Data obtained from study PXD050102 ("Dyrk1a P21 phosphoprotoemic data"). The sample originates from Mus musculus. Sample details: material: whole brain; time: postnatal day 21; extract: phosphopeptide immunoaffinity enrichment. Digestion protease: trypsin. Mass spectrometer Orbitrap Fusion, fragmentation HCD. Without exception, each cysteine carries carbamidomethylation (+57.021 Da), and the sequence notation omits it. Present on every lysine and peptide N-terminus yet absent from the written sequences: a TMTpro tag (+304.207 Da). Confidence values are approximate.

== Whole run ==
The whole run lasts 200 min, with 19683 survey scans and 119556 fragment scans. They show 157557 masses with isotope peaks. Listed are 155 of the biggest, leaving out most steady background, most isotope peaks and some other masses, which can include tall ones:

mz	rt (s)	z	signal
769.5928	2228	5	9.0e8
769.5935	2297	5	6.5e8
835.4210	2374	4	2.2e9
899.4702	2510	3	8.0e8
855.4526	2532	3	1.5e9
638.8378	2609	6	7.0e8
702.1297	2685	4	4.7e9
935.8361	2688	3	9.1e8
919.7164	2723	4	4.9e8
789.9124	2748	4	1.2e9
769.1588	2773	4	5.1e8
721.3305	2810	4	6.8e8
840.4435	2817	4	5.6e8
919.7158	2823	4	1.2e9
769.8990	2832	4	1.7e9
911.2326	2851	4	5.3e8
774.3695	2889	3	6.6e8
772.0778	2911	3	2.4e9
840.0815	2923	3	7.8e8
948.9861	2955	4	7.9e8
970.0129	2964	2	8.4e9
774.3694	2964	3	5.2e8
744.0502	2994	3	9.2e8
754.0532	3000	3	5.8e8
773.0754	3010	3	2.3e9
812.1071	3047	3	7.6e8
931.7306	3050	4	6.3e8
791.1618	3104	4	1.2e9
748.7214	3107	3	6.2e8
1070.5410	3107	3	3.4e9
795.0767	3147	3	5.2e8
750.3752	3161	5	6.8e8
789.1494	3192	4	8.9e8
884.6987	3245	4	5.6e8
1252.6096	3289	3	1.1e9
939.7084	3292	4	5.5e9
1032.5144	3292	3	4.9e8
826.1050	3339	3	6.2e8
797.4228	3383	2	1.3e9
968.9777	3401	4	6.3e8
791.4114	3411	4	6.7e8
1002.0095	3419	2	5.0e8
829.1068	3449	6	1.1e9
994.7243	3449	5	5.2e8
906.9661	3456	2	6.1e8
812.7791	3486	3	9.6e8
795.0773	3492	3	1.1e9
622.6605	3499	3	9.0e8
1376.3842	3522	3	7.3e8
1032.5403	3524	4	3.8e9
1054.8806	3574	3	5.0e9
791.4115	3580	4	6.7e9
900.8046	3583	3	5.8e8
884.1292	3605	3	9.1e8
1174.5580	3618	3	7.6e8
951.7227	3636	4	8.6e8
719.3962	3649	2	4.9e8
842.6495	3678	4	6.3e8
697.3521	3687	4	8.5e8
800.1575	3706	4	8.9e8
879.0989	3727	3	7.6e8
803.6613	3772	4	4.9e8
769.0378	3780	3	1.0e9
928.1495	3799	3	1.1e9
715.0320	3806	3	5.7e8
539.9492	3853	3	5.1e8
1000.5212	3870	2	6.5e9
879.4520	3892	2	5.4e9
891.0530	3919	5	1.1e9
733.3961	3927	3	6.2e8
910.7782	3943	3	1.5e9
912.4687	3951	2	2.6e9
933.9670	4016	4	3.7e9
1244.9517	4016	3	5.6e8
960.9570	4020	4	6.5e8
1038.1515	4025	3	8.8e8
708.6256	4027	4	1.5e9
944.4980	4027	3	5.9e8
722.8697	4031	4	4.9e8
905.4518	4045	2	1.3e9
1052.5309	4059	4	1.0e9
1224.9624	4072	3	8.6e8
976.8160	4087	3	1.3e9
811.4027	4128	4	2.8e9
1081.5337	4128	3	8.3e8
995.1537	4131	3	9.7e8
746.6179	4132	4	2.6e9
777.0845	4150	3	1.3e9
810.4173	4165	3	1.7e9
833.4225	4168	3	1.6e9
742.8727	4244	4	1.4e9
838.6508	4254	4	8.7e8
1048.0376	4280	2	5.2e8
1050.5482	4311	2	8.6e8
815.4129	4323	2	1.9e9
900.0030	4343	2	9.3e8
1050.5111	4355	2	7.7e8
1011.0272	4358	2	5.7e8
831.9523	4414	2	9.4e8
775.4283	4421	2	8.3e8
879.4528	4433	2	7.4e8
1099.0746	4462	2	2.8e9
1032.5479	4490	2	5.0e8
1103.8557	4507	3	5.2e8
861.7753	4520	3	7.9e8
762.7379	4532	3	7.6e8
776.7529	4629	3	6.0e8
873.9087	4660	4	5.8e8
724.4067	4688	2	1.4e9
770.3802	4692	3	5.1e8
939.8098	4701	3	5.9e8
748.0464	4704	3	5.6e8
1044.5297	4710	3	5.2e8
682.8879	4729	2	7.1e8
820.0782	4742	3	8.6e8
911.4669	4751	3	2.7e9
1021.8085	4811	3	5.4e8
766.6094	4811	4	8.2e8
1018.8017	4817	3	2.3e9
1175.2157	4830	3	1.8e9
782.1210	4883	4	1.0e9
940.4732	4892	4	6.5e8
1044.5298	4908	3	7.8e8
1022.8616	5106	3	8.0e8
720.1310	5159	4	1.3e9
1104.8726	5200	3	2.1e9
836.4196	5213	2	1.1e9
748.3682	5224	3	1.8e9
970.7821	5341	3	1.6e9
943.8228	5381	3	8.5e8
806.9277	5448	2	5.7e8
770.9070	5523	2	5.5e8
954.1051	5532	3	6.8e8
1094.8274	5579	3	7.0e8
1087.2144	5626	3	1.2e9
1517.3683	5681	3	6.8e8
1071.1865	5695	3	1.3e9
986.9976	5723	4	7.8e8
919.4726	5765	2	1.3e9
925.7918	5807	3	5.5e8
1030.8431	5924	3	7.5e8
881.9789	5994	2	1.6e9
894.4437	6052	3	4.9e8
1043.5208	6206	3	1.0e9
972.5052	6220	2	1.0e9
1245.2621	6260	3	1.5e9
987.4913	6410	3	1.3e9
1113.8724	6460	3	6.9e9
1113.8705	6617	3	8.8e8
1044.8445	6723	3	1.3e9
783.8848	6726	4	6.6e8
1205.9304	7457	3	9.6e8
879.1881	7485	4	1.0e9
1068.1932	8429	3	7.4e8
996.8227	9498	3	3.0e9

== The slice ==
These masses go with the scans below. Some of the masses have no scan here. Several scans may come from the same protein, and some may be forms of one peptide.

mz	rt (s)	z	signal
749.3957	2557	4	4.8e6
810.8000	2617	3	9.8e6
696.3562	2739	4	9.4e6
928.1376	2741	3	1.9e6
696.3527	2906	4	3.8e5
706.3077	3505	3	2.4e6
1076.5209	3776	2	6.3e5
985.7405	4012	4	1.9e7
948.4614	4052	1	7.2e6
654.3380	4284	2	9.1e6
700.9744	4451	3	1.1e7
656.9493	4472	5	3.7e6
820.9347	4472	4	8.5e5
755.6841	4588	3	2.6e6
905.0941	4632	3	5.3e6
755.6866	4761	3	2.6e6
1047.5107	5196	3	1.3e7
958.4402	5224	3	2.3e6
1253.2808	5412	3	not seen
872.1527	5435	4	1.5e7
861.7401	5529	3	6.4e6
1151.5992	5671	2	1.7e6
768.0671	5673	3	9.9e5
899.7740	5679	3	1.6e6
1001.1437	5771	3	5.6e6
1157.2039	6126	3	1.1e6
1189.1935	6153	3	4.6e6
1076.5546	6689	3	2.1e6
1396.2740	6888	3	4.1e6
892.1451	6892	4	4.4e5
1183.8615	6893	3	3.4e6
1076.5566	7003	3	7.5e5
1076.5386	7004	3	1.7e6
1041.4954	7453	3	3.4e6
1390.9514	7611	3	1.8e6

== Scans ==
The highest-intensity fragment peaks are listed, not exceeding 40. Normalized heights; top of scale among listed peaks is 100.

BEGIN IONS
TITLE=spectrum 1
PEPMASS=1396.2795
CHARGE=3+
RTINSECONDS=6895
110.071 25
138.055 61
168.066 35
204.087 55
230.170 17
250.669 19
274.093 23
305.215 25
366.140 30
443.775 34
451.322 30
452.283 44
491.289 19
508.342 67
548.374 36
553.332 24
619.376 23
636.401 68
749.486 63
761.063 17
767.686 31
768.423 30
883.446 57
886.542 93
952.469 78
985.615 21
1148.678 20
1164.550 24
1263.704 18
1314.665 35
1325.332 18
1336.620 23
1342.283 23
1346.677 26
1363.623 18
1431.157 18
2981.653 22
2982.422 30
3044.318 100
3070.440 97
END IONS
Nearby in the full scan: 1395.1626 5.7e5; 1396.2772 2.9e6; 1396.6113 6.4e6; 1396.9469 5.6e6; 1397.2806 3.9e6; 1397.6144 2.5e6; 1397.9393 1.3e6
Interpreted peaks: y1 +K (451.32), y2 +G (508.34), y3 +Q (636.40), y4 +L (749.49), y5 +H (886.54), y5^2+ (443.78), y6 +V (985.62), y7 +Y (1148.68), y8 +D (1263.70), b1 +F (452.28), b2 +T (553.33), b4 +SQ (768.42), b5 +D (883.45), y3-NH3 (619.38), b6-H3PO4 (952.47), b8-H3PO4 (1164.55), precursor-H3PO4^3+ (1363.62), imm(H) (110.07), tag ion (305.22)
Peptide: FTSQDS[+79.9663]PDGQYENSEGGWM[+15.9949]EDYDYVHLQGK
Match probability: 90%
Competing matches: none close
Source protein: Breast cancer anti-estrogen resistance protein 1 (Bcar1, Q61140)

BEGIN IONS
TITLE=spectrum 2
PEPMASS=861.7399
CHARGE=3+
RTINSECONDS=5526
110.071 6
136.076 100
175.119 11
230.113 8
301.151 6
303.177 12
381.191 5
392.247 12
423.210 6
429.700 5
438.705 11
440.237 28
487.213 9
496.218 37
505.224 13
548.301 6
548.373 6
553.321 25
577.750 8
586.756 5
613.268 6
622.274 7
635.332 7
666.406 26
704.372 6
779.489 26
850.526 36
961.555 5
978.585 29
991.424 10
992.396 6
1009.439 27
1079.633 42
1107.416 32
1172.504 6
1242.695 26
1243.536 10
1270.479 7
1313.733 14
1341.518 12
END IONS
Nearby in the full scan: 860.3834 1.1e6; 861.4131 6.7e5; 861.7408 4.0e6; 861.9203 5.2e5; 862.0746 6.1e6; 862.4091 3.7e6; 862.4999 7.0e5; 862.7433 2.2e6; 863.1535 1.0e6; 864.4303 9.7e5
Interpreted peaks: y1 +R (175.12), y2 +Q (303.18), y3 +H (440.24), y4 +L (553.32), y5 +L (666.41), y6 +L (779.49), y7 +A (850.53), y8 +Q (978.59), y9 +T (1079.63), y10 +Y (1242.70), y11 +A (1313.73), b1 +S (392.25), b7 (992.40), b8 +D (1107.42), b9 +Y (1270.48), b10 +A (1341.52), y3-NH3 (423.21), y8-NH3 (961.56), b3-H3PO4 (548.30), b4-H3PO4 (635.33), b8-H3PO4 (1009.44), b9-H3PO4 (1172.50), b10-H3PO4 (1243.54), internal TQ (230.11), internal TQA (301.15), imm(H) (110.07), imm(Y) (136.08)
Peptide: SSS[+79.9663]SGSDDYAYTQALLLHQR
Match probability: 45%
Competing matches: SS[+79.9663]SSGSDDYAYTQALLLHQR - 45%; S[+79.9663]SSSGSDDYAYTQALLLHQR - 5%
Source protein: TGF-beta-activated kinase 1 and MAP3K7-binding protein 3 (Tab3, Q571K4)

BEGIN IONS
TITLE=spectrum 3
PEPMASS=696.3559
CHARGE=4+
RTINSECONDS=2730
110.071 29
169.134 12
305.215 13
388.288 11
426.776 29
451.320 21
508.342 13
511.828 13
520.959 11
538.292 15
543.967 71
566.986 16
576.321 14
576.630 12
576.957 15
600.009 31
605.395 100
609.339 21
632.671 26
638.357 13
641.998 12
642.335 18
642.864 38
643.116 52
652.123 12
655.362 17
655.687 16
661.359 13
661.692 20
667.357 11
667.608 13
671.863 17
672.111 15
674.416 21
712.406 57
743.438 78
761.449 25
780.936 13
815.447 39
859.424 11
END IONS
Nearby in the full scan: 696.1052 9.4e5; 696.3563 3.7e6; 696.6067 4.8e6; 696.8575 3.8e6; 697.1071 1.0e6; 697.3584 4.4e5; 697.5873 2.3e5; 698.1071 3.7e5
Interpreted peaks: y1 +K (451.32), y2 +G (508.34), y3 +P (605.40), y5 +SS[+79.9663] (859.42), b2^2+ +KD (426.78), b4^2+ +AV (511.83), b8^2+ (712.41), b9^2+ +H (780.94), b9^3+ (520.96), b10^3+ +S[+79.9663] (576.63), b12^3+ +PV (642.00), y4-H3PO4 (674.42), y5-H3PO4 (761.45), b10-H3PO4^2+ (815.45), precursor-H3PO4^4+ (671.86), imm(H) (110.07), tag ion (305.22), b12^3+ isotope (642.34), precursor-H3PO4^4+ isotope (672.11)
Peptide: KDAVTEGNHS[+79.9663]PVSS[+79.9663]PGK
Match probability: 95%
Competing matches: none close
Source protein: A-kinase anchor protein SPHKAP (Sphkap, Q6NSW3)

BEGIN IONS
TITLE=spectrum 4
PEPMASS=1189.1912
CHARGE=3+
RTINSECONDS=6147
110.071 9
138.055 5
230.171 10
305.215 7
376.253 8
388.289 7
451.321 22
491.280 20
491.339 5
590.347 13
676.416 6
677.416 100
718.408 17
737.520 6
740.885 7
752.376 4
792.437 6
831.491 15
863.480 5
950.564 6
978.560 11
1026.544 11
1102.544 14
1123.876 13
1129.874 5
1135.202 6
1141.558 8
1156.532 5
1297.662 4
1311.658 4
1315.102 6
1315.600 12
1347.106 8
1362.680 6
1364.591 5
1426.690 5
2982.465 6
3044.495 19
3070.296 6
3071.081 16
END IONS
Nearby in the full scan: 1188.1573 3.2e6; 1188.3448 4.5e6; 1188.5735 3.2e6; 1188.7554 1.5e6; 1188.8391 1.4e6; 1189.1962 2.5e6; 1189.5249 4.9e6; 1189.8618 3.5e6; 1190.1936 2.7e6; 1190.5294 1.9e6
Interpreted peaks: y1 +K (451.32), y3 +PE (677.42), y4 +D (792.44), y5 +A (863.48), y6 +Y (1026.54), y9 +GVD (1297.66), b1 +A (376.25), b2 +D (491.28), b3 +V (590.35), b4 +Q (718.41), b5 +L (831.49), b6 +F (978.56), b9 +M[+15.9949]AD (1311.66), b10 +D (1426.69), y11-H3PO4^2+ (752.38), b10-CH4SO (1362.68), a6 (950.56), precursor-H3PO4^3+ (1156.53), imm(H) (110.07), tag ion (305.22)
Peptide: ADVQLFM[+15.9949]ADDAYS[+79.9663]HHS[+79.9663]GVDYADPEK
Match probability: 65%
Competing matches: ADVQLFM[+15.9949]ADDAY[+79.9663]SHHS[+79.9663]GVDYADPEK - 30%
Source protein: Caveolin-2 (Cav2, Q9WVC3)

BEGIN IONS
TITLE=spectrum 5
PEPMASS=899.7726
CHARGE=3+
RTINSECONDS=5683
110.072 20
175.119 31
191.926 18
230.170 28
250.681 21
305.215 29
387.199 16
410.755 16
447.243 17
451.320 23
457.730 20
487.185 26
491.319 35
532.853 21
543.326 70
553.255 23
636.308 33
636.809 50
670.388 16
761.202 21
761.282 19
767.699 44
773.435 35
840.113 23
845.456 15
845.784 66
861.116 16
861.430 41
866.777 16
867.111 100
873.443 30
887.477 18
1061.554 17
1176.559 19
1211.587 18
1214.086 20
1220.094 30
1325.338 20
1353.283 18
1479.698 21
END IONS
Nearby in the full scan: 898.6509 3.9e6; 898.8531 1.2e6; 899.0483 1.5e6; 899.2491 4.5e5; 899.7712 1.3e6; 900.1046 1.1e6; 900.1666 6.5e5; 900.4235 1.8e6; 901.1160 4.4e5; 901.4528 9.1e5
Interpreted peaks: y1 +R (175.12), y5 (543.33), y7 +MV (773.44), y8 +N (887.48), y10 +CE (1176.56), y13 +TTT (1479.70), b6^2+ (553.26), b5-H3PO4^2+ (447.24), precursor-H3PO4^3+ (867.11), tag ion (305.22)
Peptide: TRS[+79.9663]FDNLTTTCENMVPLASR
Match probability: 65%
Competing matches: T[+79.9663]RSFDNLTTTCENMVPLASR - 25%
Source protein: Phosphatidylinositol-3,5-bisphosphate 3-phosphatase MTMR3 (Mtmr3, Q8K296)

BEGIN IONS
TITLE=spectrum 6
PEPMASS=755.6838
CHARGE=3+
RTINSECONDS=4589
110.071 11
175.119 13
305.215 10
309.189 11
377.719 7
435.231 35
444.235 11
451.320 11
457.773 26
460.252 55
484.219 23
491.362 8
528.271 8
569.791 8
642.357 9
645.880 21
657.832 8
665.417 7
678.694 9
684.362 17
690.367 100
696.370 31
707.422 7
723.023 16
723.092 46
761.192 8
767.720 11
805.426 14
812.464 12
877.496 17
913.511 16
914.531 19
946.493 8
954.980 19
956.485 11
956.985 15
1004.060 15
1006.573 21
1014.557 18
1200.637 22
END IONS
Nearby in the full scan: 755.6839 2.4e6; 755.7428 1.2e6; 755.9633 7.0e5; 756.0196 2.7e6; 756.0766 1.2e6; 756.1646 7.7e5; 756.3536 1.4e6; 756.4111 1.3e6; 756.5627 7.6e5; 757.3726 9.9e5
Interpreted peaks: y1 +R (175.12), y4 +PST (460.25), b5^2+ (484.22), y6-H3PO4 (642.36), y8-H3PO4 (812.46), y9-H3PO4 (913.51), y10-H3PO4 (1014.56), y11-H3PO4 (1200.64), b3-H3PO4^2+ (309.19), b4-H3PO4^2+ (377.72), b5-H3PO4^2+ (435.23), b6-H3PO4^2+ (528.27), b9-H3PO4^2+ (657.83), precursor-H3PO4^3+ (723.02), imm(H) (110.07), tag ion (305.22)
Peptide: RS[+79.9663]SHDWTTGLLS[+79.9663]PSTR
Match probability: 50%
Competing matches: RSS[+79.9663]HDWTTGLLS[+79.9663]PSTR - 45%
Source protein: A-kinase anchor protein SPHKAP (Sphkap, Q6NSW3)

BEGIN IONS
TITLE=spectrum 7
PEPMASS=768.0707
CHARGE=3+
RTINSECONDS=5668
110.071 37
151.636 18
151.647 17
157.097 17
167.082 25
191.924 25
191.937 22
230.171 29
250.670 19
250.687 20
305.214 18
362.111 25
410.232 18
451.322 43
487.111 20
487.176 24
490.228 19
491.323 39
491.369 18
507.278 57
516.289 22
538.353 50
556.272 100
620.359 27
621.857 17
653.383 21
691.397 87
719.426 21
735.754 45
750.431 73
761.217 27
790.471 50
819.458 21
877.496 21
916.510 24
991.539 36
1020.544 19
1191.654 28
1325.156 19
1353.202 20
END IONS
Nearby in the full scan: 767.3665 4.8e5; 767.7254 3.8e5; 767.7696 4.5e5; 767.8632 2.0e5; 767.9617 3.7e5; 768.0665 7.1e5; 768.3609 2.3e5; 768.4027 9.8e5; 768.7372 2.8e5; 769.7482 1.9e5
Interpreted peaks: y1 +K (451.32), y2 +S (538.35), y3 +D (653.38), y4 +P (750.43), y7^2+ +PPS[+79.9663] (556.27), b2 +SD (507.28), b3 +L (620.36), b4 +A (691.40), b5 +V (790.47), b6 +S (877.50), b7 +N (991.54), b9 +IS (1191.65), y5-H3PO4 (819.46), y5-H3PO4^2+ (410.23), y6-H3PO4 (916.51), internal PPS[+79.9663] (362.11), tag ion (305.21)
Peptide: SDLAVSNISPPS[+79.9663]PDSK
Match probability: 99%
Competing matches: none close
Source protein: Uncharacterized protein C8orf34 homolog (Q8BZJ8)

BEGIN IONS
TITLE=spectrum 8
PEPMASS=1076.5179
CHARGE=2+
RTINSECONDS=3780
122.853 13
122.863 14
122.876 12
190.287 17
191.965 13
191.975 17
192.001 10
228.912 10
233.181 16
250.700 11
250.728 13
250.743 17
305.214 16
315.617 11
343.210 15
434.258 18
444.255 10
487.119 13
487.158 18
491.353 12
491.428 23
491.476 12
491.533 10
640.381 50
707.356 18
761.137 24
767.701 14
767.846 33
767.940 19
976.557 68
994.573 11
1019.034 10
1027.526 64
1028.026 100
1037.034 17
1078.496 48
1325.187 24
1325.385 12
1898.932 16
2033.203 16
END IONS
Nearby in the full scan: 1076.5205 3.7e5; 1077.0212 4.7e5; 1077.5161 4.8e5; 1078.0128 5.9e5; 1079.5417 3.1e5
Interpreted peaks: y3 +PAR (343.21), y4 +T (444.26), y6 +PV (640.38), b1 +E (434.26), b4 +GTD (707.36), b7 +QQD (1078.50), y10-H3PO4 (976.56), precursor-H3PO4^2+ (1027.53), tag ion (305.21), precursor-H3PO4^2+ isotope (1028.03)
Peptide: EGTDQQDPIGS[+79.9663]PVTPAR
Match probability: 90%
Competing matches: none close
Source protein: Leucine-rich repeat-containing protein 75A (Lrrc75a, Q7TSF4)

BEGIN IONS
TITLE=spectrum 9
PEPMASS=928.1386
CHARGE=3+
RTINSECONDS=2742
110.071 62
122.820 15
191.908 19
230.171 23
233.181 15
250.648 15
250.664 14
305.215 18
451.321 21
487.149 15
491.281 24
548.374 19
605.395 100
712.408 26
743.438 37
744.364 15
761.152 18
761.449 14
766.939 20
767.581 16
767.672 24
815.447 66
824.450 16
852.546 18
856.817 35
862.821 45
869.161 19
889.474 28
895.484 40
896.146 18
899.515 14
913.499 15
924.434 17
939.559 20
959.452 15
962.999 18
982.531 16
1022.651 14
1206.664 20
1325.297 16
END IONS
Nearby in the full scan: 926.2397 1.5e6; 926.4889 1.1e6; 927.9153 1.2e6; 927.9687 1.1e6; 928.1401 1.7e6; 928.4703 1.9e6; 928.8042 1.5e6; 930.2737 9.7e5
Same neutral mass as scan 3, in a different charge state and at about the same time. Shared peaks include scan 3's b8^2+, y1 and y3.
Interpreted peaks: y1 +K (451.32), y3 +PG (605.40), b2 +KD (852.55), b4 +AV (1022.65), b8^2+ (712.41), y5-H3PO4 (761.45), b10-H3PO4^2+ (815.45), b12-H3PO4^2+ (913.50), precursor-H3PO4^3+ (895.48), imm(H) (110.07), tag ion (305.22)
Peptide: KDAVTEGNHS[+79.9663]PVSS[+79.9663]PGK
Match probability: 75%
Competing matches: KDAVTEGNHS[+79.9663]PVS[+79.9663]SPGK - 15%
Source protein: A-kinase anchor protein SPHKAP (Sphkap, Q6NSW3)

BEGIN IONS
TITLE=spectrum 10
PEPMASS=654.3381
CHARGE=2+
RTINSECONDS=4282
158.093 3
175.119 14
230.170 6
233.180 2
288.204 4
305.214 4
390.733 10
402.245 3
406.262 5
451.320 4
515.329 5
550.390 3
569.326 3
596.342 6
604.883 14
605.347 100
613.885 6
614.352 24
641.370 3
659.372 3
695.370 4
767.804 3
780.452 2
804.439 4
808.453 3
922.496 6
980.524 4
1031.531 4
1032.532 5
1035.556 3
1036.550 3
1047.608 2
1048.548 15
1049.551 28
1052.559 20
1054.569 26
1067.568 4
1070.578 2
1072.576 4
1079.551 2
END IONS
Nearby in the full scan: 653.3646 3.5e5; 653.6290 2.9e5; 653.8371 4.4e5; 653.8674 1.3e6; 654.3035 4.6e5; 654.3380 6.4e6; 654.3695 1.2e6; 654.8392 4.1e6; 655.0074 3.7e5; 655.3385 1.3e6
Interpreted peaks: y1 +R (175.12), y2 +L (288.20), y3 +N (402.25), y4 +I (515.33), b1 +T (406.26), b2 +Y (569.33), y1-NH3 (158.09), y6-H3PO4 (641.37), y7-H3PO4 (804.44), b4-H3PO4 (695.37), b5-H3PO4 (808.45), b6-H3PO4 (922.50), precursor-H3PO4^2+ (605.35), tag ion (305.21)
Peptide: TYGS[+79.9663]INLR
Match probability: 99%
Competing matches: none close
Source protein: Transmembrane protein 74B (Tmem74b, Q8BRL3)

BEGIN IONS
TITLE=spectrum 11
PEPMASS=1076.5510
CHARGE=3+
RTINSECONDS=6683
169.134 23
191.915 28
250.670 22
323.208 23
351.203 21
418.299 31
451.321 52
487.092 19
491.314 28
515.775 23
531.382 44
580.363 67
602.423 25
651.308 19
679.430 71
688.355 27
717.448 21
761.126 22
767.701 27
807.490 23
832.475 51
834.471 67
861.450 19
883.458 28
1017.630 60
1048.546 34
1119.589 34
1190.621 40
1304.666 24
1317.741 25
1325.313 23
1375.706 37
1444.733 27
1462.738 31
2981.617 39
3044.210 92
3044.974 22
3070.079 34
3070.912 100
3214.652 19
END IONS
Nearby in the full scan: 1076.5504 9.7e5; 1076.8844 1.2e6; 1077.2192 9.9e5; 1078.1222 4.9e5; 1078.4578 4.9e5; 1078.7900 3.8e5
Interpreted peaks: y1 +K (451.32), y2 +E (580.36), y3 +V (679.43), y4 +Q (807.49), y6 +PL (1017.63), y14^2+ (883.46), b1 +I (418.30), b2 +I (531.38), b3 +A (602.42), b4 +D (717.45), b5 +D (832.48), b7 +SE (1048.55), b8 +A (1119.59), b9 +A (1190.62), b10 +N (1304.67), b11 +A (1375.71), b12 +S (1462.74), y10-H3PO4 (1317.74), y14-H3PO4^2+ (834.47), b12-H2O (1444.73), internal PGPV (351.20)
Peptide: IIADDSEAANASPGPVSSGS[+79.9663]PLQVEK
Match probability: 70%
Competing matches: IIADDSEAANASPGPVSS[+79.9663]GSPLQVEK - 15%; IIADDSEAANASPGPVS[+79.9663]SGSPLQVEK - 15%
Source protein: A-kinase anchor protein SPHKAP (Sphkap, Q6NSW3)

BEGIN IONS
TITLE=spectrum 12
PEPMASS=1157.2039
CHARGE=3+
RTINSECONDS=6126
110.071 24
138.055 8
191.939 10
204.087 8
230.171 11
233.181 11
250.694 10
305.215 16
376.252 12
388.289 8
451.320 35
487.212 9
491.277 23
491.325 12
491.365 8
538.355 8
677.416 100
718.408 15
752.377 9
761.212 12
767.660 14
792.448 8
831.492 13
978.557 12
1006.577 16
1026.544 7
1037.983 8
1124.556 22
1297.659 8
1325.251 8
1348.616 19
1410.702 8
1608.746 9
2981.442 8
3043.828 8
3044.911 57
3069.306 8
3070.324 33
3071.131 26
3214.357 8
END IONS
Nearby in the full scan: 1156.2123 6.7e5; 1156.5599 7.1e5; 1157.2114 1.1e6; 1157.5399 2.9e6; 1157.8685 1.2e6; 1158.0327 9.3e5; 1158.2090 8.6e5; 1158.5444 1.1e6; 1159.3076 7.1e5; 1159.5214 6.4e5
Interpreted peaks: y1 +K (451.32), y3 +PE (677.42), y4 +D (792.45), y6 +YA (1026.54), y9 +GVD (1297.66), b1 +A (376.25), b2 +D (491.28), b4 +VQ (718.41), b5 +L (831.49), b6 +F (978.56), b10 (1410.70), y11-H3PO4^2+ (752.38), b16-H3PO4^2+ (1037.98), precursor-H3PO4^3+ (1124.56), imm(H) (110.07), tag ion (305.22)
Peptide: ADVQLFMADDAYSHHS[+79.9663]GVDYADPEK
Match probability: 90%
Competing matches: ADVQLFMADDAYS[+79.9663]HHSGVDYADPEK - 10%
Source protein: Caveolin-2 (Cav2, Q9WVC3)

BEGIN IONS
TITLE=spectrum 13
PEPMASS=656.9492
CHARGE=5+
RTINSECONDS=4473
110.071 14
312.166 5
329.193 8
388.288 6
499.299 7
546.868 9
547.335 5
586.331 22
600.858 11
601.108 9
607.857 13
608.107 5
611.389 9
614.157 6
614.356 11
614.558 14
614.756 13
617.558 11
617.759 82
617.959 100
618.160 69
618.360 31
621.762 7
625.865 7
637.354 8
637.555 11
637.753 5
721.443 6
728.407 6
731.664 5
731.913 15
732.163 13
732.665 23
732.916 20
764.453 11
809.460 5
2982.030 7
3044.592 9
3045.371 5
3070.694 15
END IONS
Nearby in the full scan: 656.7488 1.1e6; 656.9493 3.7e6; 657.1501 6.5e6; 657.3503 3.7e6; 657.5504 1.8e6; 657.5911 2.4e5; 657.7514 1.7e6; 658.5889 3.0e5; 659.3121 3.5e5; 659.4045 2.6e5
Interpreted peaks: y3 +PGR (329.19), y5 +GL (499.30), y6 +S (586.33), b4^2+ (546.87), b5^2+ +E (611.39), y3-NH3 (312.17), precursor-H3PO4^5+ (637.35), imm(H) (110.07), precursor-H3PO4^5+ isotope (637.56), precursor-H3PO4^5+ 2nd isotope (637.75)
Peptide: EILKEQS[+79.9663]ES[+79.9663]IKEHASGLPGR
Match probability: 85%
Competing matches: anything else - 15%
Source protein: A-kinase anchor protein SPHKAP (Sphkap, Q6NSW3)

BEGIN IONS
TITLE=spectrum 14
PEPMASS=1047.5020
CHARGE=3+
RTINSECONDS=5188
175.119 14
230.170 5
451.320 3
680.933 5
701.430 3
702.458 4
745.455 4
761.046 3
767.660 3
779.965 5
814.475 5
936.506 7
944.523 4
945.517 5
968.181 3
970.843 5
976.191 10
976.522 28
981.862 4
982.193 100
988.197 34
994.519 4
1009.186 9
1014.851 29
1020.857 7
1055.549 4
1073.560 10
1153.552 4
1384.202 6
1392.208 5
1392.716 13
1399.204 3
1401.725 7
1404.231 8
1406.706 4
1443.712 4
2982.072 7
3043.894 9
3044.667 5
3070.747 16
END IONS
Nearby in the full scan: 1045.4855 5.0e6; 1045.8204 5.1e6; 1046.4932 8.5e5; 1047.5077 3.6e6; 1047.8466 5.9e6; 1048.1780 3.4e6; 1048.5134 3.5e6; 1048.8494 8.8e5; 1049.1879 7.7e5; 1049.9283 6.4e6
Interpreted peaks: y1 +R (175.12), y6 (701.43), y8 +NE (944.52), y9 +E (1073.56), b3 +LQR (702.46), b6^2+ +PKE (680.93), b7^2+ +E (745.46), y9-H2O (1055.55), b8-H3PO4^2+ (779.97), precursor-H3PO4^3+ (1014.85)
Peptide: LQRPKEES[+79.9663]S[+79.9663]EDENEVSNILR
Match probability: 90%
Competing matches: none close
Source protein: OTU domain-containing protein 4 (Otud4, B2RRE7)

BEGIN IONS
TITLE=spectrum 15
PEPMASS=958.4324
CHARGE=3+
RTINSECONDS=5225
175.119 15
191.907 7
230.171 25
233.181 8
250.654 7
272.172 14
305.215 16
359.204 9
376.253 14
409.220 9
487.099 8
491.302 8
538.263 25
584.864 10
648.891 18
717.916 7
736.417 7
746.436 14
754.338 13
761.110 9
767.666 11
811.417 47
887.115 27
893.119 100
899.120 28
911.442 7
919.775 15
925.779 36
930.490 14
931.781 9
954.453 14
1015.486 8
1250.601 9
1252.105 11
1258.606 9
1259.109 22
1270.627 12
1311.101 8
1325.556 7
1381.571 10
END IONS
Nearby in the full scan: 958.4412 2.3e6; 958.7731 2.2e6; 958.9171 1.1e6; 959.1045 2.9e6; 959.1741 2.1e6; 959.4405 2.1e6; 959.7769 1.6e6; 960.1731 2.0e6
Interpreted peaks: y1 +R (175.12), y3 +FS (409.22), y4 +E (538.26), y6 +TD (754.34), y8 +SI (954.45), b1 +A (376.25), b5 (736.42), b6^2+ +K (584.86), b7^2+ +Q (648.89), b11-H3PO4^2+ (911.44), precursor-H3PO4^3+ (925.78), tag ion (305.22)
Peptide: ASSVSKQS[+79.9663]S[+79.9663]CESITDEFSR
Match probability: 95%
Competing matches: none close
Source protein: A-kinase anchor protein SPHKAP (Sphkap, Q6NSW3)

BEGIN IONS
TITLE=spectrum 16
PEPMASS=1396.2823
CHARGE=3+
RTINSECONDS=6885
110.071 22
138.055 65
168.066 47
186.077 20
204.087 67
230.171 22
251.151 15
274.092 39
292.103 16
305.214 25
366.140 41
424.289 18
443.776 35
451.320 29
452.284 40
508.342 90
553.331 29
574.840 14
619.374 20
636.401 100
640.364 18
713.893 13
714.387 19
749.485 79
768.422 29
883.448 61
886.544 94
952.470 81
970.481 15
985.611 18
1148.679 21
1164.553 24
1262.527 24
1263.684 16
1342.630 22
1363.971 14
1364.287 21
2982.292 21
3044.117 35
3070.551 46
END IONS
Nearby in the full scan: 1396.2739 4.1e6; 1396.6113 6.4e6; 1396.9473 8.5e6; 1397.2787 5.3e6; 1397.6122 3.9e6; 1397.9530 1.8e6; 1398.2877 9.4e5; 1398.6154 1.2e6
Same precursor as scan 1 and at about the same time. The peaks in common include that scan's y1, y2, y3, y4, y5, y5^2+, y6 and y7.
Interpreted peaks: y1 +K (451.32), y2 +G (508.34), y3 +Q (636.40), y4 +L (749.49), y5 +H (886.54), y5^2+ (443.78), y6 +V (985.61), y7 +Y (1148.68), y7^2+ (574.84), y9^2+ +YD (713.89), b1 +F (452.28), b2 +T (553.33), b3 +S (640.36), b4 +Q (768.42), b5 +D (883.45), b8 +S[+79.9663]PD (1262.53), y3-NH3 (619.37), b6-H3PO4 (952.47), b8-H3PO4 (1164.55), a1 (424.29), internal HL (251.15), imm(H) (110.07), tag ion (305.21)
Peptide: FTSQDS[+79.9663]PDGQYENSEGGWM[+15.9949]EDYDYVHLQGK
Match probability: 95%
Competing matches: none close
Source protein: Breast cancer anti-estrogen resistance protein 1 (Bcar1, Q61140)

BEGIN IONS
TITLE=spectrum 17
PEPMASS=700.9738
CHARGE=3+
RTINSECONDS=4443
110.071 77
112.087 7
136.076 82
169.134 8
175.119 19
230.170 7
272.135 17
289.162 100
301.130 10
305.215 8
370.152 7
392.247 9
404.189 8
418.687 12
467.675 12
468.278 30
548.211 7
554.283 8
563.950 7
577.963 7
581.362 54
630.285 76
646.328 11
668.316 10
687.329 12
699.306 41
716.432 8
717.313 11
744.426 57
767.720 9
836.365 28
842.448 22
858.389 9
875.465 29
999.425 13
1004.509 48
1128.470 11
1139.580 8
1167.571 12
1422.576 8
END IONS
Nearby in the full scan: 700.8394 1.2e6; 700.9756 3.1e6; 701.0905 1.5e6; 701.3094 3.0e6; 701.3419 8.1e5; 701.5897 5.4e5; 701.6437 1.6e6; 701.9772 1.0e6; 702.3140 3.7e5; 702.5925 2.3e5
Interpreted peaks: y1 +R (175.12), y2 +N (289.16), y3 +D (404.19), y5 +PE (630.29), y7^2+ +HS[+79.9663] (467.68), b1 +Y (468.28), b2 +L (581.36), b3 +Y (744.43), b4 +M (875.47), b5 +E (1004.51), b6 +Y (1167.57), y2-NH3 (272.14), y6-H3PO4 (699.31), y7-H3PO4 (836.37), y7-H3PO4^2+ (418.69), y8-H3PO4 (999.43), y9-H3PO4 (1128.47), y11-H3PO4 (1422.58), b8-H3PO4^2+ (687.33), a3 (716.43), a6 (1139.58), precursor-H3PO4^3+ (668.32), internal YH (301.13), imm(H) (110.07), imm(R-NH3) (112.09), imm(Y) (136.08), tag ion (305.22)
Peptide: YLYMEYHS[+79.9663]PEDNR
Match probability: 99%
Competing matches: none close
Source protein: TGF-beta-activated kinase 1 and MAP3K7-binding protein 3 (Tab3, Q571K4)

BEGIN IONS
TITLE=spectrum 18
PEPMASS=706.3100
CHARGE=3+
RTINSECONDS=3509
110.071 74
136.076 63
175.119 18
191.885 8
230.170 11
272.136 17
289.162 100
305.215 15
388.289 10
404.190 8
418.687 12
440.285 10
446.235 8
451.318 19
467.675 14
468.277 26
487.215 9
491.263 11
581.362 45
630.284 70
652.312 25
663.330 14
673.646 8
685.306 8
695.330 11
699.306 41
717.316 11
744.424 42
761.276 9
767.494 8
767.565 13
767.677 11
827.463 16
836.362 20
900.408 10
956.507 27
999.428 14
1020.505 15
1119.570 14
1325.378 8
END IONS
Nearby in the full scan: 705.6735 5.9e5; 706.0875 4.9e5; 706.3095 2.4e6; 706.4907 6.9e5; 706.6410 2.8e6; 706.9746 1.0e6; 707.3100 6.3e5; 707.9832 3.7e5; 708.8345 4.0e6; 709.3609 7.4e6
Relative to scan 17, the neutral mass is about 16.01 Da heavier. Shared peaks include scan 17's b1, b2, b3, y1, y2, y3, y5 and y7^2+. Moved by the same mass: scan 17's b5 to 1020.51.
Interpreted peaks: y1 +R (175.12), y2 +N (289.16), y3 +D (404.19), y5 +PE (630.28), y7^2+ +HS[+79.9663] (467.68), b1 +Y (468.28), b2 +L (581.36), b3 +Y (744.42), b5 +M[+15.9949]E (1020.51), y2-NH3 (272.14), y6-H3PO4 (699.31), y7-H3PO4 (836.36), y7-H3PO4^2+ (418.69), y8-H3PO4 (999.43), b4-CH4SO (827.46), b5-CH4SO (956.51), b6-CH4SO (1119.57), b8-H3PO4^2+ (695.33), a1 (440.29), precursor-H3PO4^3+ (673.65), imm(H) (110.07), imm(Y) (136.08), tag ion (305.22)
Peptide: YLYM[+15.9949]EYHS[+79.9663]PEDNR
Match probability: 99%
Competing matches: none close
Source protein: TGF-beta-activated kinase 1 and MAP3K7-binding protein 3 (Tab3, Q571K4)

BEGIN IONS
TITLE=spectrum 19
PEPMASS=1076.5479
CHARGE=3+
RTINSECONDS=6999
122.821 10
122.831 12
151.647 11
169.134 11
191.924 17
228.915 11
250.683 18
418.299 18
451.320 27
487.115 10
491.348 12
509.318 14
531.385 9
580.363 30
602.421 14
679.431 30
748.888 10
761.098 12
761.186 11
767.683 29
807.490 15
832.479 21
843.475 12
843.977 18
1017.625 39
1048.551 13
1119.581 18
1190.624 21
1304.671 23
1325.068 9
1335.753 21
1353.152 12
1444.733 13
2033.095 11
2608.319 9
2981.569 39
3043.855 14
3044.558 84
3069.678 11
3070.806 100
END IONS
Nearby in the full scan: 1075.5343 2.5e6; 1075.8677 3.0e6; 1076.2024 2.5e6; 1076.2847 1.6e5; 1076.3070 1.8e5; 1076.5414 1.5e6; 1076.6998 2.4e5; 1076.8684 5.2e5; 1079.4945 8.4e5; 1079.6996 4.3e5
Interpreted peaks: y1 +K (451.32), y2 +E (580.36), y3 +V (679.43), y4 +Q (807.49), y6 +PL (1017.63), y6^2+ (509.32), y10 (1335.75), y14^2+ (843.48), b1 +I (418.30), b2 +I (531.39), b3 +A (602.42), b5 +DD (832.48), b7 +SE (1048.55), b8 +A (1119.58), b9 +A (1190.62), b10 +N (1304.67), b12-H3PO4 (1444.73), y14^2+ isotope (843.98)
Peptide: IIADDSEAANAS[+79.9663]PGPVSSGSPLQVEK
Match probability: 99%
Competing matches: none close
Source protein: A-kinase anchor protein SPHKAP (Sphkap, Q6NSW3)

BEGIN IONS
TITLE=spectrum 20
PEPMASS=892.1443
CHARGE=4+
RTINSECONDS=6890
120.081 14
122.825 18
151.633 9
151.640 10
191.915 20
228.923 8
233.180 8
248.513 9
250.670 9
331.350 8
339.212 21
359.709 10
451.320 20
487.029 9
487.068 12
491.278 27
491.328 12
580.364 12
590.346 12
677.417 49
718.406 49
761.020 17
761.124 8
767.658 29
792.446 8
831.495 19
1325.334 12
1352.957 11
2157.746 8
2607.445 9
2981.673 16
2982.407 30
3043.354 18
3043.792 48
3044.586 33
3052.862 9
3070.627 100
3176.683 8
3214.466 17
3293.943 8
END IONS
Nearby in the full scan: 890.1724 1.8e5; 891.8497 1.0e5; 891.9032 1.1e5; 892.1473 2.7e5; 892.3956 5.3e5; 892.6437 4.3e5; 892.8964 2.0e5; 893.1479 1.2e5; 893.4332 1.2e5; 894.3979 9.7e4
Interpreted peaks: y1 +K (451.32), y2 +E (580.36), y3 +P (677.42), y3^2+ (339.21), y4 +D (792.45), b2 +AD (491.28), b3 +V (590.35), b4 +Q (718.41), b5 +L (831.50), imm(F) (120.08)
Peptide: ADVQLFM[+15.9949]ADDAYS[+79.9663]HHS[+79.9663]GVDYADPEK
Match probability: 25%
Competing matches: ADVQLFM[+15.9949]ADDAYSHHS[+79.9663]GVDY[+79.9663]ADPEK - 20%; ADVQLFM[+15.9949]ADDAYS[+79.9663]HHSGVDY[+79.9663]ADPEK - 20%; ADVQLFM[+15.9949]ADDAY[+79.9663]SHHSGVDY[+79.9663]ADPEK - 10%; anything else - 25%
Source protein: Caveolin-2 (Cav2, Q9WVC3), if the peptide is right

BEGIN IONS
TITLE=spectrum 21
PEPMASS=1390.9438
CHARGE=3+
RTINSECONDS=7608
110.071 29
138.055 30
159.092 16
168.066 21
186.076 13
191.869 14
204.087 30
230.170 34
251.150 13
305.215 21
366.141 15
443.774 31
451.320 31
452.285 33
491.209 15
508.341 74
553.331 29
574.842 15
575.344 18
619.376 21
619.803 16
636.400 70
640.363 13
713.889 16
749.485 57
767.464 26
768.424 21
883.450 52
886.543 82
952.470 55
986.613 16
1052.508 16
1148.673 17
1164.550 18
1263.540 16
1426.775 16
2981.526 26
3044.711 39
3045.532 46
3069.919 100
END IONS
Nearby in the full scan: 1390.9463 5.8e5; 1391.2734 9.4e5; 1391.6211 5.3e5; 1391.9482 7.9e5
Against scan 1, the neutral mass is about 16.01 Da lighter. The peaks in common include scan 1's b5, y1, y2, y3, y4, y5, y5^2+ and y7.
Interpreted peaks: y1 +K (451.32), y2 +G (508.34), y3 +Q (636.40), y4 +L (749.49), y5 +H (886.54), y5^2+ (443.77), y7 +YV (1148.67), y7^2+ (574.84), y9 +YD (1426.78), y9^2+ (713.89), b1 +F (452.29), b2 +T (553.33), b3 +S (640.36), b4 +Q (768.42), b5 +D (883.45), y3-NH3 (619.38), b6-H3PO4 (952.47), b8-H3PO4 (1164.55), internal HL (251.15), imm(H) (110.07), imm(W) (159.09), tag ion (305.22), y7^2+ isotope (575.34)
Peptide: FTSQDS[+79.9663]PDGQYENSEGGWMEDYDYVHLQGK
Match probability: 90%
Competing matches: none close
Source protein: Breast cancer anti-estrogen resistance protein 1 (Bcar1, Q61140)

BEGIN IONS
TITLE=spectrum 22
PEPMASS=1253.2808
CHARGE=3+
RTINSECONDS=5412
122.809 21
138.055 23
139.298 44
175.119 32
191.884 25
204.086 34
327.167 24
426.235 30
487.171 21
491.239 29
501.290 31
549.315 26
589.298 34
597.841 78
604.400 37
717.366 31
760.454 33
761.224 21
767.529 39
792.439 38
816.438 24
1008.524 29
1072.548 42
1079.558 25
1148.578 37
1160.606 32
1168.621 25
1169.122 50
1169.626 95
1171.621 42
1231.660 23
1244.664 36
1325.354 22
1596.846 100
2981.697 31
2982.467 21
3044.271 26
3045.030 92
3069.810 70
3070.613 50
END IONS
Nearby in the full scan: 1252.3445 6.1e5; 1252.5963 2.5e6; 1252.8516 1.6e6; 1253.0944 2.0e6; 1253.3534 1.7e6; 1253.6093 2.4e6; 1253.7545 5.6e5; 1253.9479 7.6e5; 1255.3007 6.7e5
Interpreted peaks: y1 +R (175.12), y5 (589.30), y6 +Q (717.37), y7 +V (816.44), y9 +QQ (1072.55), y10 +V (1171.62), y14 (1596.85), b5 (792.44), b7 +SE (1008.52), b8 +A (1079.56), b9-H3PO4 (1148.58), internal PTQ (327.17), internal VPTQ (426.24)
Peptide: ASETVSEAS[+79.9663]PSSTASQTGVPTQVVQQVQGTQQR
Match probability: 85%
Competing matches: anything else - 15%
Source protein: MHC class II regulatory factor RFX1 (Rfx1, P48377)

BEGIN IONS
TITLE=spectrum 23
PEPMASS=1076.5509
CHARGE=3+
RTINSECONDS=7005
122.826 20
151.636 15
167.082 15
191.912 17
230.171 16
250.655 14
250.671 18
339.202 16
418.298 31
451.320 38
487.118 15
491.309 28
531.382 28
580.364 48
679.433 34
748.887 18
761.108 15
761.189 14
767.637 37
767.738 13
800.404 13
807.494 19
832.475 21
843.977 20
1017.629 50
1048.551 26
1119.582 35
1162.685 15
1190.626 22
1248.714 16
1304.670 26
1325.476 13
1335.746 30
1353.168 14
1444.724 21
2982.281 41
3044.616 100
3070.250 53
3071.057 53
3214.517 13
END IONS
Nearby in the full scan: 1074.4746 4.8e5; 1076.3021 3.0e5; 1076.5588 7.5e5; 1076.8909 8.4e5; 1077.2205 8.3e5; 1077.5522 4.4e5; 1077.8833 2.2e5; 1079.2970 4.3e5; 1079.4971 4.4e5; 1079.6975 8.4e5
Same precursor as scan 19 and at about the same time. The peaks in common include that scan's b9, b10, y1, y2, y3, y4, y6 and y10.
Interpreted peaks: y1 +K (451.32), y2 +E (580.36), y3 +V (679.43), y4 +Q (807.49), y6 +PL (1017.63), y9 +SGS (1248.71), y10 +S (1335.75), b1 +I (418.30), b2 +I (531.38), b5 +ADD (832.48), b7 +SE (1048.55), b8 +A (1119.58), b9 +A (1190.63), b10 +N (1304.67), b12-H3PO4 (1444.72), internal PLQ (339.20)
Peptide: IIADDSEAANAS[+79.9663]PGPVSSGSPLQVEK
Match probability: 99%
Competing matches: none close
Source protein: A-kinase anchor protein SPHKAP (Sphkap, Q6NSW3)

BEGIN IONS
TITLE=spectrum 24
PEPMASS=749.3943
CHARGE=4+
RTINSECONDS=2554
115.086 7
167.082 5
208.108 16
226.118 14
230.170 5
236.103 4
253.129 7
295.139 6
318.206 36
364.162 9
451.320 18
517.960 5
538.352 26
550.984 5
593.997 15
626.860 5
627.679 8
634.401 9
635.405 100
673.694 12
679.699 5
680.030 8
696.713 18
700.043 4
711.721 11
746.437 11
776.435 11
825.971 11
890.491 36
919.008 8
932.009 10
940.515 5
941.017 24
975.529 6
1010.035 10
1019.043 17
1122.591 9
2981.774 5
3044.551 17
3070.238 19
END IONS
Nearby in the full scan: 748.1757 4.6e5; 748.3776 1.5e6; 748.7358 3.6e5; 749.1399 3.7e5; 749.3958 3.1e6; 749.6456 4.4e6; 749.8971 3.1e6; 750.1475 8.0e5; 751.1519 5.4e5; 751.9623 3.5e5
Interpreted peaks: y1 +K (451.32), y2 +S (538.35), y3 +P (635.41), y3^2+ (318.21), b5^2+ (626.86), b8^2+ +EVA (776.44), b8^3+ (517.96), b9^2+ +V (825.97), b9^3+ (550.98), b10^2+ +E (890.49), b10^3+ (594.00), b11^2+ +T (941.02), b11^3+ (627.68), y4-NH3 (746.44), b11-H2O^2+ (932.01), b12-H2O^2+ (975.53), b13-H3PO4^2+ (1019.04), internal PQ (226.12)
Peptide: EKDRDEVAVETSS[+79.9663]PQPSK
Match probability: 45%
Competing matches: EKDRDEVAVETS[+79.9663]SPQPSK - 40%; EKDRDEVAVET[+79.9663]SSPQPSK - 10%
Source protein: CBP80/20-dependent translation initiation factor (Ctif, Q6PEE2)

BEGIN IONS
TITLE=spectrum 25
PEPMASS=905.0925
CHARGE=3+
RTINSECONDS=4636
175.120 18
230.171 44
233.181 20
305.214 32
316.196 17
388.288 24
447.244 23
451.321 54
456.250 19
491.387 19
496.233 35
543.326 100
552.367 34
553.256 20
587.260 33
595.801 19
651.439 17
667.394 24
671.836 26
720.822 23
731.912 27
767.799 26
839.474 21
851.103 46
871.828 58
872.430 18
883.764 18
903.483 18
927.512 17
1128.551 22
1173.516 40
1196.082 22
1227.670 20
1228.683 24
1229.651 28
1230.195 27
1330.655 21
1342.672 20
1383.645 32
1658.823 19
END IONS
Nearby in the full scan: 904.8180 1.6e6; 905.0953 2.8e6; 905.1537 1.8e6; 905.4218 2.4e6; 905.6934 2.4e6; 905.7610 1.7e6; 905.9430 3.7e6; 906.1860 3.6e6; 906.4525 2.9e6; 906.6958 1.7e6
Interpreted peaks: y1 +R (175.12), y5 (543.33), y8 +NM[+15.9949]V (903.48), b5^2+ (496.23), b6^2+ +N (553.26), y8-CH4SO (839.47), y10-CH4SO (1128.55), y15-CH4SO (1658.82), b3-H3PO4^2+ (316.20), b5-H3PO4^2+ (447.24), precursor-H3PO4^3+ (872.43), precursor-CH4SO^3+ (883.76), tag ion (305.21)
Peptide: TRS[+79.9663]FDNLTTTCENM[+15.9949]VPLASR
Match probability: 80%
Competing matches: T[+79.9663]RSFDNLTTTCENM[+15.9949]VPLASR - 10%
Source protein: Phosphatidylinositol-3,5-bisphosphate 3-phosphatase MTMR3 (Mtmr3, Q8K296)

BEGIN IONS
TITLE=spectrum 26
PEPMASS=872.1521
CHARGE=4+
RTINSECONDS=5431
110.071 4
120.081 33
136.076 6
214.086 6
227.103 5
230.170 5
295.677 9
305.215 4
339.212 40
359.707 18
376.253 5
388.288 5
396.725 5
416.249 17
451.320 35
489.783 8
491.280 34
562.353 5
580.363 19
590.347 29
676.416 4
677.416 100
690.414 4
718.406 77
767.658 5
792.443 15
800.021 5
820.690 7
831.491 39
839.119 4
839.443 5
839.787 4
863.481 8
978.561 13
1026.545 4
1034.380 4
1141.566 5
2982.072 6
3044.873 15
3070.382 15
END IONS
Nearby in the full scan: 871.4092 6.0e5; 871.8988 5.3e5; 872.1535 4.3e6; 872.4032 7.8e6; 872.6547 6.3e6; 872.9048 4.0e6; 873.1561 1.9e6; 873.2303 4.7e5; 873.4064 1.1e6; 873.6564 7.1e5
Interpreted peaks: y1 +K (451.32), y2 +E (580.36), y3 +P (677.42), y3^2+ (339.21), y4 +D (792.44), y4^2+ (396.73), y5 +A (863.48), y6 +Y (1026.55), y7 +D (1141.57), b1 +A (376.25), b2 +D (491.28), b3 +V (590.35), b4 +Q (718.41), b5 +L (831.49), b6 +F (978.56), b19^3+ (820.69), a3 (562.35), a4 (690.41), internal PE (227.10), imm(H) (110.07), imm(F) (120.08), imm(Y) (136.08), tag ion (305.22)
Peptide: ADVQLFM[+15.9949]ADDAYSHHS[+79.9663]GVDYADPEK
Match probability: 45%
Competing matches: ADVQLFM[+15.9949]ADDAYS[+79.9663]HHSGVDYADPEK - 40%; ADVQLFM[+15.9949]ADDAY[+79.9663]SHHSGVDYADPEK - 10%
Source protein: Caveolin-2 (Cav2, Q9WVC3)

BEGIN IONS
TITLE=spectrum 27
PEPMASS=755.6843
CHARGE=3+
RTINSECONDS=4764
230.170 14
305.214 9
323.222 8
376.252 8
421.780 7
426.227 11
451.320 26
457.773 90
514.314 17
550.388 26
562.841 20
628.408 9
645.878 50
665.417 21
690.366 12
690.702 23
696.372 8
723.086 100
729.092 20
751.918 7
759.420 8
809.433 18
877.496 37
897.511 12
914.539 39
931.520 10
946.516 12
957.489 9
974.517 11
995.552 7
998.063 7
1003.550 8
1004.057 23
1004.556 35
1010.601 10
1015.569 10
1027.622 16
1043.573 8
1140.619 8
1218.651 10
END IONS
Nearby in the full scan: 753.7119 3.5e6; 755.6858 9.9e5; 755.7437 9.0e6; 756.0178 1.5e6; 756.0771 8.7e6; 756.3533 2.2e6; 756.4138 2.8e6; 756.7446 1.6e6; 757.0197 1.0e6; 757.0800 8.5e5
Interpreted peaks: y9 (931.52), y11 +WT (1218.65), tag ion (305.21)
Peptide: RS[+79.9663]S[+79.9663]HDWTTGLLSPSTR
Match probability: 45%
Competing matches: anything else - 55%
Source protein: A-kinase anchor protein SPHKAP (Sphkap, Q6NSW3), if the peptide is right

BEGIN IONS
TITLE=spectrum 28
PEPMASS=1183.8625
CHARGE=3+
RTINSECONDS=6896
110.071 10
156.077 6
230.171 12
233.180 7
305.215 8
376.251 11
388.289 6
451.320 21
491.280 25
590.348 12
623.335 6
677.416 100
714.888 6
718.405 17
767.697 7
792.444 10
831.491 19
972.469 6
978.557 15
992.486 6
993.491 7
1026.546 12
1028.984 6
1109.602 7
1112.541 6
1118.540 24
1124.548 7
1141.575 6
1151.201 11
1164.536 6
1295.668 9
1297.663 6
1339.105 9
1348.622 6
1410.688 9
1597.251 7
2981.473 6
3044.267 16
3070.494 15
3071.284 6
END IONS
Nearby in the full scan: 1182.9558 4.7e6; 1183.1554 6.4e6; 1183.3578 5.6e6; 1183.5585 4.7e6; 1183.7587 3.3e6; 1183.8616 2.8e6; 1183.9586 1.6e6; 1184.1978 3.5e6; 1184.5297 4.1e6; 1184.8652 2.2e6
Relative to scan 12, this peptide measures about 79.98 Da heavier. Recurring here: that scan's b5, b6, b10, y1, y3, y4, y6 and y9.
Interpreted peaks: y1 +K (451.32), y3 +PE (677.42), y4 +D (792.44), y6 +YA (1026.55), y7 +D (1141.58), y9 +GV (1297.66), b1 +A (376.25), b2 +D (491.28), b3 +V (590.35), b4 +Q (718.41), b5 +L (831.49), b6 +F (978.56), b7 +M (1109.60), b9 +AD (1295.67), b10 +D (1410.69), y7-NH3 (1124.55), precursor-H3PO4^3+ (1151.20), imm(H) (110.07), tag ion (305.22)
Peptide: ADVQLFMADDAYS[+79.9663]HHS[+79.9663]GVDYADPEK
Match probability: 55%
Competing matches: ADVQLFMADDAY[+79.9663]SHHS[+79.9663]GVDYADPEK - 25%; ADVQLFMADDAY[+79.9663]S[+79.9663]HHSGVDYADPEK - 20%
Source protein: Caveolin-2 (Cav2, Q9WVC3)

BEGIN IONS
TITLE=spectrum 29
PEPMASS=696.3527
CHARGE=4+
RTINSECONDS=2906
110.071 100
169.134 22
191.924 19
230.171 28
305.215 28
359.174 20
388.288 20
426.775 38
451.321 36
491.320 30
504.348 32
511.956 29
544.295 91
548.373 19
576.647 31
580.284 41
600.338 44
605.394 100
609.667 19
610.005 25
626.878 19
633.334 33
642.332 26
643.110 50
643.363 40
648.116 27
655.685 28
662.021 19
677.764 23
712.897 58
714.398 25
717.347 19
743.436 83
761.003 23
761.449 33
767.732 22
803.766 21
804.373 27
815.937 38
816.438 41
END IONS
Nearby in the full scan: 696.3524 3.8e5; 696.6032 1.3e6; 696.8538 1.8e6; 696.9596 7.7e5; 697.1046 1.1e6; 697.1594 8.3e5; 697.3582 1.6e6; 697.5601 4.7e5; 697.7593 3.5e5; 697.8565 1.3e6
Same precursor as scan 3, but 3 min later. Recurring here: scan 3's b2^2+, y1 and y3.
Interpreted peaks: y1 +K (451.32), y3 +PG (605.39), b2^2+ +KD (426.78), b6^2+ (626.88), y2-NH3 (491.32), y5-H3PO4 (761.45), imm(H) (110.07), tag ion (305.22)
Peptide: KDAVTEGNHS[+79.9663]PVSS[+79.9663]PGK
Match probability: 60%
Competing matches: KDAVTEGNHS[+79.9663]PVS[+79.9663]SPGK - 25%; anything else - 15%
Source protein: A-kinase anchor protein SPHKAP (Sphkap, Q6NSW3)

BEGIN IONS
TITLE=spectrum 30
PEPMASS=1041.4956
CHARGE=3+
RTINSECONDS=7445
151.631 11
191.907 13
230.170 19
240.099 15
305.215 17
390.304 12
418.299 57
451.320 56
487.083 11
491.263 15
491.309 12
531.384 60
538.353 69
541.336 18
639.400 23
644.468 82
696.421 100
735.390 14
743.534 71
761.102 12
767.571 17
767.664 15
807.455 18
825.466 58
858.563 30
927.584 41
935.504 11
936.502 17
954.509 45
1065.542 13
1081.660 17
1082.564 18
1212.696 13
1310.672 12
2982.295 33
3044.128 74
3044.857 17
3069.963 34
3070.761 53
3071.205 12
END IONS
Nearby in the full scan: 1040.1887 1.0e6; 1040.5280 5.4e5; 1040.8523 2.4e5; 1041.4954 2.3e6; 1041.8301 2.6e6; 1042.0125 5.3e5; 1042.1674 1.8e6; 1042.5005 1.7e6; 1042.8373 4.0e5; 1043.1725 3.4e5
Interpreted peaks: y1 +K (451.32), y2 +S (538.35), y3 +T (639.40), y4 +G (696.42), y5 +E (825.47), y6 +E (954.51), y7 +Q (1082.56), b1 +I (418.30), b2 +L (531.38), b3 +L (644.47), b4 +V (743.53), b5 +D (858.56), b9 (1310.67), y5-H2O (807.46), y6-H2O (936.50), y7-NH3 (1065.54), b6-H3PO4 (927.58), b8-H3PO4 (1081.66), b9-H3PO4 (1212.70), a1 (390.30), tag ion (305.22)
Peptide: ILLVDS[+79.9663]PGMGDGEDEQQEEGTSK
Match probability: 99%
Competing matches: none close
Source protein: General transcription factor 3C polypeptide 4 (Gtf3c4, Q8BMQ2)

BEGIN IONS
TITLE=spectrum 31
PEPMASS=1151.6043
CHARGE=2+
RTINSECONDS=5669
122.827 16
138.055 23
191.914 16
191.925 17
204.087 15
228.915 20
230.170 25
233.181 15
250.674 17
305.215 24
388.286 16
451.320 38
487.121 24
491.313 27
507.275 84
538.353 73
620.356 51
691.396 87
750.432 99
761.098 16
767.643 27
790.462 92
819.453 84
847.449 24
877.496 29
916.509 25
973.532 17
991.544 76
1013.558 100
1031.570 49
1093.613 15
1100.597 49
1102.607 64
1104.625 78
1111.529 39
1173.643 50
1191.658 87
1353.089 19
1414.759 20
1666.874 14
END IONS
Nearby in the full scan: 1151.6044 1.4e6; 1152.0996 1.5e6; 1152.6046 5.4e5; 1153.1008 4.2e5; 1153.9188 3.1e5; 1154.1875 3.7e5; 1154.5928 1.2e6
Same neutral mass as scan 7, in a different charge state and at about the same time. Shared peaks include scan 7's b4, b5, b6, b7, b9, y1, y2 and y4.
Interpreted peaks: y1 +K (451.32), y2 +S (538.35), y4 +PD (750.43), y7 +PPS[+79.9663] (1111.53), b2 +SD (507.28), b3 +L (620.36), b4 +A (691.40), b5 +V (790.46), b6 +S (877.50), b7 +N (991.54), b8 +I (1104.63), b9 +S (1191.66), y5-H3PO4 (819.45), y6-H3PO4 (916.51), y7-H3PO4 (1013.56), y8-H3PO4 (1100.60), y11-H3PO4 (1414.76), b7-H2O (973.53), b9-H2O (1173.64), b14-H3PO4 (1666.87), precursor-H3PO4^2+ (1102.61), tag ion (305.22)
Peptide: SDLAVSNISPPS[+79.9663]PDSK
Match probability: 99%
Competing matches: none close
Source protein: Uncharacterized protein C8orf34 homolog (Q8BZJ8)

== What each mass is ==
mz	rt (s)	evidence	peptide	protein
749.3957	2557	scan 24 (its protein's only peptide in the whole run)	EKDRDEVAVETSS[+79.9663]PQPSK (site uncertain)	Ctif (rests on one peptide)
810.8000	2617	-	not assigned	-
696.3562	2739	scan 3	KDAVTEGNHS[+79.9663]PVSS[+79.9663]PGK	Sphkap
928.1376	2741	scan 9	KDAVTEGNHS[+79.9663]PVSS[+79.9663]PGK (site uncertain)	Sphkap
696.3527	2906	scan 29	KDAVTEGNHS[+79.9663]PVSS[+79.9663]PGK (site uncertain)	Sphkap
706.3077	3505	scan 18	YLYM[+15.9949]EYHS[+79.9663]PEDNR	Tab3
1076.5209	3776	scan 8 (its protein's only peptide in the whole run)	EGTDQQDPIGS[+79.9663]PVTPAR	Lrrc75a (rests on one peptide)
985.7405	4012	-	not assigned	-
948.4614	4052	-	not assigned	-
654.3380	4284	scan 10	TYGS[+79.9663]INLR	Tmem74b
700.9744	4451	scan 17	YLYMEYHS[+79.9663]PEDNR	Tab3
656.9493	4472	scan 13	EILKEQS[+79.9663]ES[+79.9663]IKEHASGLPGR	Sphkap
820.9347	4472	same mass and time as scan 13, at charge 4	EILKEQS[+79.9663]ES[+79.9663]IKEHASGLPGR	Sphkap
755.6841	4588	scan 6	RS[+79.9663]SHDWTTGLLS[+79.9663]PSTR (site uncertain)	Sphkap
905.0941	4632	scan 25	TRS[+79.9663]FDNLTTTCENM[+15.9949]VPLASR (site uncertain)	Mtmr3
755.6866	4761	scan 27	RS[+79.9663]S[+79.9663]HDWTTGLLSPSTR (only a guess)	Sphkap, if the peptide is right
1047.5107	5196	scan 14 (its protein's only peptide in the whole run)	LQRPKEES[+79.9663]S[+79.9663]EDENEVSNILR	Otud4 (rests on one peptide)
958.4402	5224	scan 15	ASSVSKQS[+79.9663]S[+79.9663]CESITDEFSR	Sphkap
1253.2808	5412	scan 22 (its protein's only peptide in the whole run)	ASETVSEAS[+79.9663]PSSTASQTGVPTQVVQQVQGTQQR	Rfx1 (rests on one peptide)
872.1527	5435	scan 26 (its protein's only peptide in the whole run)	ADVQLFM[+15.9949]ADDAYSHHS[+79.9663]GVDYADPEK (site uncertain)	Cav2 (rests on one peptide)
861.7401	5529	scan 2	SSS[+79.9663]SGSDDYAYTQALLLHQR (site uncertain)	Tab3
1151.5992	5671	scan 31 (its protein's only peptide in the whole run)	SDLAVSNISPPS[+79.9663]PDSK	Uncharacterized protein C8orf34 homolog (Q8BZJ8) (rests on one peptide)
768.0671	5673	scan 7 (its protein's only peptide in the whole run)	SDLAVSNISPPS[+79.9663]PDSK	Uncharacterized protein C8orf34 homolog (Q8BZJ8) (rests on one peptide)
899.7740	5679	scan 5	TRS[+79.9663]FDNLTTTCENMVPLASR (site uncertain)	Mtmr3
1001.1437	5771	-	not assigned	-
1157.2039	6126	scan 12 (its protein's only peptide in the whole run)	ADVQLFMADDAYSHHS[+79.9663]GVDYADPEK (site uncertain)	Cav2 (rests on one peptide)
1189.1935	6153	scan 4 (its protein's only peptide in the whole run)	ADVQLFM[+15.9949]ADDAYS[+79.9663]HHS[+79.9663]GVDYADPEK (site uncertain)	Cav2 (rests on one peptide)
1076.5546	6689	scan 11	IIADDSEAANASPGPVSSGS[+79.9663]PLQVEK (site uncertain)	Sphkap
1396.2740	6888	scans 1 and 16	FTSQDS[+79.9663]PDGQYENSEGGWM[+15.9949]EDYDYVHLQGK	Bcar1
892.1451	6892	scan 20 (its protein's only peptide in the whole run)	ADVQLFM[+15.9949]ADDAYS[+79.9663]HHS[+79.9663]GVDYADPEK (only a guess)	Cav2, if the peptide is right (rests on one peptide)
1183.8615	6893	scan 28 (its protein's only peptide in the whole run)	ADVQLFMADDAYS[+79.9663]HHS[+79.9663]GVDYADPEK (site uncertain)	Cav2 (rests on one peptide)
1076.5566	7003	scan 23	IIADDSEAANAS[+79.9663]PGPVSSGSPLQVEK	Sphkap
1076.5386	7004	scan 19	IIADDSEAANAS[+79.9663]PGPVSSGSPLQVEK	Sphkap
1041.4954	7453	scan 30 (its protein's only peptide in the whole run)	ILLVDS[+79.9663]PGMGDGEDEQQEEGTSK	Gtf3c4 (rests on one peptide)
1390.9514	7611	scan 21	FTSQDS[+79.9663]PDGQYENSEGGWMEDYDYVHLQGK	Bcar1

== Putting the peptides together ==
- Scans 2, 17 and 18: 2 peptides of TGF-beta-activated kinase 1 and MAP3K7-binding protein 3 (Tab3, Q571K4). These scans cover residues 53-65 and 508-527 of its 716 residues.
- Scans 3, 6, 9, 11, 13, 15, 19, 23 and 29: 5 peptides of A-kinase anchor protein SPHKAP (Sphkap, Q6NSW3). These scans cover residues 1098-1116, 1199-1214, 1308-1333, 1360-1376 and 1568-1587 of its 1687 residues. Scan 27 may belong here too.